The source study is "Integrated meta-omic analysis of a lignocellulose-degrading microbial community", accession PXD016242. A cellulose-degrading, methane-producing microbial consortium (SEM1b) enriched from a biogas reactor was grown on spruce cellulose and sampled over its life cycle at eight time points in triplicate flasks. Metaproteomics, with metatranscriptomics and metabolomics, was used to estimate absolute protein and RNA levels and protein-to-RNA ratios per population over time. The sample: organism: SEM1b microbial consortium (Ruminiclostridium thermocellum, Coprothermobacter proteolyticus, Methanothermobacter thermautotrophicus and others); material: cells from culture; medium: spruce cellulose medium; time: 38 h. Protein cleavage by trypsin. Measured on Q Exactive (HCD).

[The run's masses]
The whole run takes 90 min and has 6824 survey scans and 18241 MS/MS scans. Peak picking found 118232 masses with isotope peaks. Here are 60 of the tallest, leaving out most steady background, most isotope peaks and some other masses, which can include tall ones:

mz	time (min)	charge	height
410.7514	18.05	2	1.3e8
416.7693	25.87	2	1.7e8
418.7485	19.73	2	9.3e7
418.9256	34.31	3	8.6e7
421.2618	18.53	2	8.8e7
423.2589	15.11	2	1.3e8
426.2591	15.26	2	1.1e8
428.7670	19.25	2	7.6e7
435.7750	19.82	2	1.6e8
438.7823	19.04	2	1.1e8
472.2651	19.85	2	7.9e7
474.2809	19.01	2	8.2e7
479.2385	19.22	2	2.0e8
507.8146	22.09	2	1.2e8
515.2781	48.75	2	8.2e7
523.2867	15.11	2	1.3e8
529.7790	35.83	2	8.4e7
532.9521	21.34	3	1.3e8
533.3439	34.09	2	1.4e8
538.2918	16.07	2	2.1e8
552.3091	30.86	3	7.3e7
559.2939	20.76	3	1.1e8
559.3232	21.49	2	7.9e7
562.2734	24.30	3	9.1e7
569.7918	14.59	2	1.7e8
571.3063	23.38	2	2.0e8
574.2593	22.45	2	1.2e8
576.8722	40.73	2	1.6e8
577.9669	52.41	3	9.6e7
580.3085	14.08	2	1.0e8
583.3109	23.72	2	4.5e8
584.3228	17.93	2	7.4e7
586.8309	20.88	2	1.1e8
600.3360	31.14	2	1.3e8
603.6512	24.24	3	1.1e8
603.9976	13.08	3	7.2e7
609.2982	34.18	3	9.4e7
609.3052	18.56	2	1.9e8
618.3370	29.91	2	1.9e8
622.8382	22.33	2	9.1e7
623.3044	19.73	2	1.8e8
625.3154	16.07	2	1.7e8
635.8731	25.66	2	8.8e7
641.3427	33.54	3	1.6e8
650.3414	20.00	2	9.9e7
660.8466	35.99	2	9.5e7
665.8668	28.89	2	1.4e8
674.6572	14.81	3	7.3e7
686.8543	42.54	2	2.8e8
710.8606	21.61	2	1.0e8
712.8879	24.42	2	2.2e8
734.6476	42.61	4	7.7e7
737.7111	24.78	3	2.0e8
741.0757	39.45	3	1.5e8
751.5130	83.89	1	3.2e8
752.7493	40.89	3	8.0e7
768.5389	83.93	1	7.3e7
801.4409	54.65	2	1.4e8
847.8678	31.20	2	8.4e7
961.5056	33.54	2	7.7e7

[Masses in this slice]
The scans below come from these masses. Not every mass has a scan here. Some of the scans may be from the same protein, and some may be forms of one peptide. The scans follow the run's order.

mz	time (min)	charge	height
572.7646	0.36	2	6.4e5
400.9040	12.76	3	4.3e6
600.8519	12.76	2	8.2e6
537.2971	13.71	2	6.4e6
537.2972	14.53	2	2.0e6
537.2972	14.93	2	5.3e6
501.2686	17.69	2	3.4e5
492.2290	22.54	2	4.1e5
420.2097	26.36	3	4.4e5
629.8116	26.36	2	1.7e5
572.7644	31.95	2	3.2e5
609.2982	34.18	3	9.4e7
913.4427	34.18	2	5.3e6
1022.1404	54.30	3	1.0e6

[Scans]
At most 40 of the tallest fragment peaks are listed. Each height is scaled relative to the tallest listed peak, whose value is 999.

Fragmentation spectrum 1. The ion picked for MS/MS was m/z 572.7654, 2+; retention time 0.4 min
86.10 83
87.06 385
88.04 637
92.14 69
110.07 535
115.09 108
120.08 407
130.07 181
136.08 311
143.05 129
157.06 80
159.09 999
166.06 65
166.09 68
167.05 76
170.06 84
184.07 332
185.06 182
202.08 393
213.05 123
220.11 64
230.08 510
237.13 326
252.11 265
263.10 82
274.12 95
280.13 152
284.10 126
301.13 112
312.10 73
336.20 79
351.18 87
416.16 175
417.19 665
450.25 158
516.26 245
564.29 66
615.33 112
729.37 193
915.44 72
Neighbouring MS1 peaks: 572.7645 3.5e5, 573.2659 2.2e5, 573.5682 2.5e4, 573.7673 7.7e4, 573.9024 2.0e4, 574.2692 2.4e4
Matches:
  NDWNVVHNF	99%
Protein: Extracellular solute-binding protein family 1 (Cthe_1020, A3DE73, Acetivibrio thermocellus)
Fragment annotation:
159.09 Imm-W
417.19 y3
88.04 Imm-D
110.07 Imm-H
230.08 b2
120.08 Imm-F
202.08 a2
87.06 a1
237.13 int(VH)
252.11 int(HN)
516.26 y4
729.37 y6
416.16 b3
450.25 int(NVVH)
280.13 y2
213.05 b2-NH3
615.33 y5
301.13 int(WN)
351.18 int(VHN)
263.10 y2-NH3
336.20 int(VVH)
915.44 y7
166.09 y1

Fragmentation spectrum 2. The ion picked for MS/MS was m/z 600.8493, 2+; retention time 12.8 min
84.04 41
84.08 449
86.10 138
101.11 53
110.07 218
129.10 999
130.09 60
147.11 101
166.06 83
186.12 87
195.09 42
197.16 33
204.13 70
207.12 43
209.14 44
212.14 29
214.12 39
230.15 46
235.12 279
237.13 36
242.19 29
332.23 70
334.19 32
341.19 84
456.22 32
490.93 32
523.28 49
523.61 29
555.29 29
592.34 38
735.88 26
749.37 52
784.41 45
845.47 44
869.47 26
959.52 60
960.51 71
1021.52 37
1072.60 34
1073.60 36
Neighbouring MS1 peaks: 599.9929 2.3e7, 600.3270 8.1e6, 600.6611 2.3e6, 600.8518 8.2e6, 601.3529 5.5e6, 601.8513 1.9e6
Matches:
  KLNGIEVDGKK	90%
Protein: Extracellular solute-binding protein family 1 (Cthe_1020, A3DE73, Acetivibrio thermocellus)
Fragment annotation:
129.10 y1-H2O
84.08 Imm-K-NH3
86.10 Imm-L/I
147.11 y1
332.23 y3
959.52 y9
130.09 y1-NH3
101.11 a1
845.47 y8
84.04 Imm-E-H2O
592.34 precursor-NH3++
1073.60 y10 iso1
1072.60 y10
242.19 b2
869.47 b8
Likely co-fragmented peptide: TKPHVNVGTIGHVDHGK/3 at m/z 599.32, with y2 204.13, b2 230.15, y3 341.19, y4 456.22, y5 555.29, y7 749.37

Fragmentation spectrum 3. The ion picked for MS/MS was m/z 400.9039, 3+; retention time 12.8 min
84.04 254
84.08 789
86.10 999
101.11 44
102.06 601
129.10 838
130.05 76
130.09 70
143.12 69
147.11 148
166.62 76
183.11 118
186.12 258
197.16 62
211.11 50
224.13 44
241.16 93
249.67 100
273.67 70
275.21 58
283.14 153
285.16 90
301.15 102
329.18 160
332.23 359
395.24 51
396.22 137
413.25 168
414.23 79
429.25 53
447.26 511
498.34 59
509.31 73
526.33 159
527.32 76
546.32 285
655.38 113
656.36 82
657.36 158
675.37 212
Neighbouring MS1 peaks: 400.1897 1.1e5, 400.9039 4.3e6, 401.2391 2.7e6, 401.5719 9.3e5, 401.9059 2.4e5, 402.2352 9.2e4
Matches:
  KLNGIEVDGKK	99%
Protein: Extracellular solute-binding protein family 1 (Cthe_1020, A3DE73, Acetivibrio thermocellus)
Fragment annotation:
86.10 Imm-L/I
129.10 y1-H2O
84.08 Imm-K-NH3
102.06 Imm-E
447.26 y4
332.23 y3
546.32 y5
186.12 int(GK)
84.04 Imm-E-H2O
675.37 y6
413.25 b4
329.18 y6-H2O++
526.33 b5
657.36 y6-H2O
147.11 y1
396.22 b4-NH3
655.38 b6
301.15 int(DGK)
285.16 int(LNG)
414.23 y8-H2O++
166.62 y3++
509.31 b5-NH3
130.09 y1-NH3
273.67 y5++
498.34 a5
275.21 y2
429.25 y4-H2O
395.24 b4-H2O
101.11 a1
224.13 y4++

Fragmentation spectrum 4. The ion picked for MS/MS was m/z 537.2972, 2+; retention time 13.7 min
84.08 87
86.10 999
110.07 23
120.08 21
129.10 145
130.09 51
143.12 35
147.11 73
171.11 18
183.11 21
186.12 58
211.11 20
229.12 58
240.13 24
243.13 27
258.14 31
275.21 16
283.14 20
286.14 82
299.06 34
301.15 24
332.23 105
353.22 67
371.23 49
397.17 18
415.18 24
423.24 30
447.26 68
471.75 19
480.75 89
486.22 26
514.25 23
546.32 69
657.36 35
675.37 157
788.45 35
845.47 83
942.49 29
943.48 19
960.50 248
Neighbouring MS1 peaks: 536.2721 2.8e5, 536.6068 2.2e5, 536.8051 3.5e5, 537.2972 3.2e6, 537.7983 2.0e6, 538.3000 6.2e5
Against scan 2, the neutral mass is about 127.10 Da lighter. The peaks in common include that scan's y1, y3 and y8.
Matches:
  LN(deam)GIEVDGKK	99%
Protein: Extracellular solute-binding protein family 1 (Cthe_1020, A3DE73, Acetivibrio thermocellus)
Fragment annotation:
86.10 Imm-L/I
960.50 y9
675.37 y6
129.10 y1-H2O
332.23 y3
480.75 y9++
84.08 Imm-K-NH3
845.47 y8
286.14 b3
147.11 y1
546.32 y5
447.26 y4
229.12 b2
186.12 int(GK)
130.09 y1-NH3
657.36 y6-H2O
788.45 y7
143.12 int(GI-CO)
258.14 a3
423.24 y8++
942.49 y9-H2O
243.13 int(IE)
301.15 int(DGK)
415.18 int(N(deam)GIE)
211.11 b2-H2O
471.75 y9-H2O++
943.48 y9-NH3
171.11 int(GI)
275.21 y2

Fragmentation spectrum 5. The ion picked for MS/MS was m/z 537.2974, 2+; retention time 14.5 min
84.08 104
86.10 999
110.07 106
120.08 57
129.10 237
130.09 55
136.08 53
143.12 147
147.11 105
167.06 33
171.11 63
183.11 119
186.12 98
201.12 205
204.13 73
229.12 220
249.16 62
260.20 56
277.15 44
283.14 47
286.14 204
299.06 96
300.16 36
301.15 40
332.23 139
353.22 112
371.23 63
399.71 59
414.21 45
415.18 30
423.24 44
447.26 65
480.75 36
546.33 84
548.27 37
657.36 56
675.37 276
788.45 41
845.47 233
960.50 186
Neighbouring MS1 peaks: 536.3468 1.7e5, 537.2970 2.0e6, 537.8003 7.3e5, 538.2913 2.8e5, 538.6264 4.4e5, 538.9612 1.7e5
Same precursor as scan 4. The peaks in common include that scan's y4, y5, y6, y7, y8, y8++, y9 and y9++.
Matches:
  LN(deam)GIEVDGKK	98%
Protein: Extracellular solute-binding protein family 1 (Cthe_1020, A3DE73, Acetivibrio thermocellus)
Fragment annotation:
86.10 Imm-L/I
675.37 y6
129.10 y1-H2O
845.47 y8
229.12 b2
201.12 a2
286.14 b3
960.50 y9
143.12 int(GI-CO)
332.23 y3
147.11 y1
84.08 Imm-K-NH3
186.12 int(GK)
546.33 y5
447.26 y4
171.11 int(GI)
657.36 y6-H2O
130.09 y1-NH3
423.24 y8++
788.45 y7
301.15 int(DGK)
300.16 int(GIE)
480.75 y9++
415.18 int(N(deam)GIE)

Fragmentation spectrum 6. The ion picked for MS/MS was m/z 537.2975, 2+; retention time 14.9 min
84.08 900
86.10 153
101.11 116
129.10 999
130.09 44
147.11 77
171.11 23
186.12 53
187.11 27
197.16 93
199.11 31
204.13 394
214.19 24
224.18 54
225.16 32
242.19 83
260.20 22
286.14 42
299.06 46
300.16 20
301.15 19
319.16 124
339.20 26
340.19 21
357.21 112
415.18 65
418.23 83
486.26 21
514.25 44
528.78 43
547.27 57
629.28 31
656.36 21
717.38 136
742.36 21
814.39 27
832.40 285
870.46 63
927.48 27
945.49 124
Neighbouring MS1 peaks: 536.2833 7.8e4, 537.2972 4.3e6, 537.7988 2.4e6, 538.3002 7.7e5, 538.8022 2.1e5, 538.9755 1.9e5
Against scan 2, the neutral mass is about 127.10 Da lighter. Shared peaks include scan 2's b2 and y1. Moved by the same mass: that scan's y9 to 832.40 (y8 here), y10 to 945.49 (y9 here).
Matches:
  KLN(deam)GIEVDGK	99%
Protein: Extracellular solute-binding protein family 1 (Cthe_1020, A3DE73, Acetivibrio thermocellus)
Fragment annotation:
129.10 y1-H2O
84.08 Imm-K-NH3
204.13 y2
832.40 y8
86.10 Imm-L/I
717.38 y7
945.49 y9
319.16 y3
101.11 a1
357.21 b3
418.23 y4
242.19 b2
147.11 y1
415.18 int(N(deam)GIE)
870.46 b8
547.27 y5
224.18 b2-H2O
186.12 y2-H2O
130.09 y1-NH3
528.78 precursor-NH3++
286.14 int(LN(deam)G)
225.16 b2-NH3
814.39 y8-H2O
927.48 b9
187.11 y2-NH3
339.20 b3-H2O
214.19 a2
171.11 int(GI)
656.36 b6
340.19 b3-NH3
300.16 int(GIE)
301.15 y3-H2O

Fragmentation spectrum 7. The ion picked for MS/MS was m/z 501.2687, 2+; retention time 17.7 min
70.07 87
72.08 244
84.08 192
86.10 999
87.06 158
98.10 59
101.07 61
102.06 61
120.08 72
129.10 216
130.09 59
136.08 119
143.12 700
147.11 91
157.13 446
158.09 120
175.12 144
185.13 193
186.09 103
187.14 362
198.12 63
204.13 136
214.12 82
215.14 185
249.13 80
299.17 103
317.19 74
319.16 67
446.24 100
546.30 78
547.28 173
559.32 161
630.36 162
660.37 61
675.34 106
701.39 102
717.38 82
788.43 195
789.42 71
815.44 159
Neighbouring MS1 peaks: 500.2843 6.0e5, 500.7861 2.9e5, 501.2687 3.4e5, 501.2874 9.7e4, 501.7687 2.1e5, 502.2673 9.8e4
Against scan 6, the neutral mass is about 72.06 Da lighter. The peaks in common include that scan's y1, y2, y3 and y7.
Matches:
  (cam)-LNGIEVDGK	75%
  anything else	25%
Protein: Extracellular solute-binding protein family 1 (Cthe_1020, A3DE73, Acetivibrio thermocellus), if the peptide is right
Fragment annotation:
86.10 Imm-L/I
143.12 a1
72.08 Imm-V
129.10 y1-H2O
84.08 Imm-K-NH3
87.06 Imm-N
204.13 y2
147.11 y1
717.38 y7
319.16 y3
102.06 Imm-E
130.09 y1-NH3

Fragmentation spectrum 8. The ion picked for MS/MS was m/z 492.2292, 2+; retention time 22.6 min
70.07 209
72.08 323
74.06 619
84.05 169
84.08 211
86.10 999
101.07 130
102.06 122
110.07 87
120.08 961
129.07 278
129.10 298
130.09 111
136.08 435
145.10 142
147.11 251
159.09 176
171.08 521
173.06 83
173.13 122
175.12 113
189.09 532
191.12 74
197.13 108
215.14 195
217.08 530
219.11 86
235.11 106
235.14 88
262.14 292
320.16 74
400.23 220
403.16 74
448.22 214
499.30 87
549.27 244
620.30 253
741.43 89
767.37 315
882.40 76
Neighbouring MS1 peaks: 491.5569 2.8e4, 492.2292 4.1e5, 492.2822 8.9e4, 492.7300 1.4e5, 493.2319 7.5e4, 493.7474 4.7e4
Matches:
  TDFATWDK	99%
Protein: Extracellular solute-binding protein family 1 (Cthe_1020, A3DE73, Acetivibrio thermocellus)
Fragment annotation:
120.08 Imm-F
74.06 a1
189.09 a2
217.08 b2
767.37 y6
129.10 y1-H2O
262.14 y2
620.30 y5
147.11 y1
549.27 y4
448.22 y3
84.08 Imm-K-NH3
159.09 Imm-W
130.09 y1-NH3
219.11 int(FA)
882.40 y7
403.16 int(TWD)
191.12 int(FA-CO)
320.16 int(FAT)

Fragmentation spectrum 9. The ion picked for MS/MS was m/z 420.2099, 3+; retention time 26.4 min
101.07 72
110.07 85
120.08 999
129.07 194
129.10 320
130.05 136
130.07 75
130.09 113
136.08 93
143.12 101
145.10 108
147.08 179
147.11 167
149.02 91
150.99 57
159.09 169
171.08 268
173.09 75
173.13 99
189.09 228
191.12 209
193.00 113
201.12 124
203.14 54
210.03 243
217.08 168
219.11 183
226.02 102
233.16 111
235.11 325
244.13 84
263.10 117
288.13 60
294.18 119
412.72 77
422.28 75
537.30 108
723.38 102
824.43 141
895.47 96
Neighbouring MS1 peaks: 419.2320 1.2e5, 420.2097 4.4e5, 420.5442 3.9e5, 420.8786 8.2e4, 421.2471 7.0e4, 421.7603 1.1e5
Against scan 8, this peptide measures about 275.16 Da heavier. Recurring here: that scan's b2 and y1. Moved by the same mass: that scan's y2 to 537.30 (y4 here), y3 to 723.38 (y5 here), y4 to 824.43 (y6 here), y5 to 895.47 (y7 here).
Matches:
  TDFATWDKFK	99%
Protein: Extracellular solute-binding protein family 1 (Cthe_1020, A3DE73, Acetivibrio thermocellus)
Fragment annotation:
120.08 Imm-F
235.11 int(DF-CO)
129.10 y1-H2O
189.09 a2
191.12 int(FA-CO)
219.11 int(FA)
159.09 Imm-W
217.08 b2
147.11 y1
824.43 y6
294.18 y2
263.10 int(DF)
130.09 y1-NH3
537.30 y4
145.10 int(AT-CO)
723.38 y5
895.47 y7
244.13 int(DK)
412.72 y6++
422.28 y3
173.09 int(AT)
288.13 int(TW)

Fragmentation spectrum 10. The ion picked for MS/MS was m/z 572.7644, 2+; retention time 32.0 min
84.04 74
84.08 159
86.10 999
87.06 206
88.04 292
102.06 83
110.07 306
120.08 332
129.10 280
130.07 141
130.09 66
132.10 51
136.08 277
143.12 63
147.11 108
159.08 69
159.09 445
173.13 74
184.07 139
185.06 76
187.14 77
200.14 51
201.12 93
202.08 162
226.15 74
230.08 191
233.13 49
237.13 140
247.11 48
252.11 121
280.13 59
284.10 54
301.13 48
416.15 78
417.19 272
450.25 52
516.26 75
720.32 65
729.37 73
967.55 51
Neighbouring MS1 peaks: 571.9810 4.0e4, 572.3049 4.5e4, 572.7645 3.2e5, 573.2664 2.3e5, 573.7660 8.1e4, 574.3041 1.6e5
Same precursor as scan 1, but 32 min later. The peaks in common include that scan's b2, b3, y2, y3, y4 and y6.
Matches:
  NDWNVVHNF	99%
Protein: Extracellular solute-binding protein family 1 (Cthe_1020, A3DE73, Acetivibrio thermocellus)
Fragment annotation:
159.09 Imm-W
120.08 Imm-F
110.07 Imm-H
88.04 Imm-D
417.19 y3
87.06 a1
230.08 b2
202.08 a2
416.15 b3
516.26 y4
729.37 y6
280.13 y2
450.25 int(NVVH)

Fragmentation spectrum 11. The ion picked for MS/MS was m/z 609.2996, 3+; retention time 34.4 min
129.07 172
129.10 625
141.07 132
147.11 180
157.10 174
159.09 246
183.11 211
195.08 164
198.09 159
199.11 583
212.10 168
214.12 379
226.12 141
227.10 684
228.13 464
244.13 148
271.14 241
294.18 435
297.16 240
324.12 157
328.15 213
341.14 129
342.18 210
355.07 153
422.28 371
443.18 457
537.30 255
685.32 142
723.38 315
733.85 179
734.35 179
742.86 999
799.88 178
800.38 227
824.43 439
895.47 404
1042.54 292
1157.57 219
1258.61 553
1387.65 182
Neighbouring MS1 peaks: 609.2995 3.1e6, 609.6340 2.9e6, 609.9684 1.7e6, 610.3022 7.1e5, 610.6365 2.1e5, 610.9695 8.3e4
Relative to scan 9, the neutral mass is about 567.27 Da heavier. Shared peaks include that scan's y1, y2, y3, y4, y5, y6 and y7.
Matches:
  AGVNPETDFATWDKFK	99%
Protein: Extracellular solute-binding protein family 1 (Cthe_1020, A3DE73, Acetivibrio thermocellus)
Fragment annotation:
742.86 y12++
227.10 int(PE)
129.10 y1-H2O
199.11 int(PE-CO)
1258.61 y10
228.13 b3
443.18 int(PETD)
824.43 y6
294.18 y2
895.47 y7
214.12 int(VN)
422.28 y3
723.38 y5
1042.54 y8
537.30 y4
159.09 Imm-W
271.14 int(GVN)
800.38 y13++ iso1
1157.57 y9
328.15 int(PET)
342.18 b4
1387.65 y11
147.11 y1
734.35 y12-H2O++ iso1
733.85 y12-H2O++
799.88 y13++
157.10 int(GV)
129.07 b2
212.10 int(NP)
244.13 int(DK)
685.32 y11-H2O++
341.14 int(NPE)

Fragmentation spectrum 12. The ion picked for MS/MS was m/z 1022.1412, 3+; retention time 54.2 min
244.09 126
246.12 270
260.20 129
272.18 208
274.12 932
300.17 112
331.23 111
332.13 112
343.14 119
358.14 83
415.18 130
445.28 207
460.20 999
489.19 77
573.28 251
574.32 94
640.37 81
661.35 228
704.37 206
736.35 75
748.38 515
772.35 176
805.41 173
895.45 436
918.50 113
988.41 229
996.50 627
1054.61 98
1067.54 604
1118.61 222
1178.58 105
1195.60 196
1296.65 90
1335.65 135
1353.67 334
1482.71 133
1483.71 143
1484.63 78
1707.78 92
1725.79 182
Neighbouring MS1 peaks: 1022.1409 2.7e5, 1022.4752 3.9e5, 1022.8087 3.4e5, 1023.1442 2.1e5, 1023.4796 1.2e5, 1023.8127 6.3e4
Matches:
  SWWIYGAGGDFVNEEGTQATFSSENALK	99%
Protein: Extracellular solute-binding protein family 1 (Cthe_1020, A3DE73, Acetivibrio thermocellus)
Fragment annotation:
460.20 b3
274.12 b2
996.50 y9
1067.54 y10
748.38 y7
895.45 y8
1353.67 y13
246.12 a2
573.28 b4
661.35 y6
272.18 int(WI-CO)
445.28 y4
1195.60 y11
1725.79 y16
1483.71 y14 iso1
1335.65 y13-H2O
1482.71 y14
260.20 y2
244.09 int(NE)
300.17 int(WI)
331.23 y3
1178.58 y11-NH3
574.32 y5
1707.78 y16-H2O
1296.65 y12
736.35 b5

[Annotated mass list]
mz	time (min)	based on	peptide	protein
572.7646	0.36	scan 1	NDWNVVHNF	Extracellular solute-binding protein family 1 (A3DE73)
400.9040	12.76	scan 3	KLNGIEVDGKK	Extracellular solute-binding protein family 1 (A3DE73)
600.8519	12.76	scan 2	KLNGIEVDGKK	Extracellular solute-binding protein family 1 (A3DE73)
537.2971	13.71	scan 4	LN(deam)GIEVDGKK	Extracellular solute-binding protein family 1 (A3DE73)
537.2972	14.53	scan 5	LN(deam)GIEVDGKK	Extracellular solute-binding protein family 1 (A3DE73)
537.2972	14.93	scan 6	KLN(deam)GIEVDGK	Extracellular solute-binding protein family 1 (A3DE73)
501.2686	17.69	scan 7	(cam)-LNGIEVDGK (uncertain)	Extracellular solute-binding protein family 1 (A3DE73), if the peptide is right
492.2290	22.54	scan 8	TDFATWDK	Extracellular solute-binding protein family 1 (A3DE73)
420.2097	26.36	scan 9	TDFATWDKFK	Extracellular solute-binding protein family 1 (A3DE73)
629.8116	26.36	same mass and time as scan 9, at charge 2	TDFATWDKFK	Extracellular solute-binding protein family 1 (A3DE73)
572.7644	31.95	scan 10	NDWNVVHNF	Extracellular solute-binding protein family 1 (A3DE73)
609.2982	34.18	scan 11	AGVNPETDFATWDKFK	Extracellular solute-binding protein family 1 (A3DE73)
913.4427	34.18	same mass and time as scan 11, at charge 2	AGVNPETDFATWDKFK	Extracellular solute-binding protein family 1 (A3DE73)
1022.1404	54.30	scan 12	SWWIYGAGGDFVNEEGTQATFSSENALK	Extracellular solute-binding protein family 1 (A3DE73)

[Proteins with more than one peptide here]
- Scans 1, 2, 3, 4, 5, 6, 8, 9, 10, 11 and 12: 8 peptides of Extracellular solute-binding protein family 1 (Cthe_1020, A3DE73, Acetivibrio thermocellus). These scans cover residues 177-192, 197-207 and 217-253 of its 459 residues. Scan 7 may belong here too.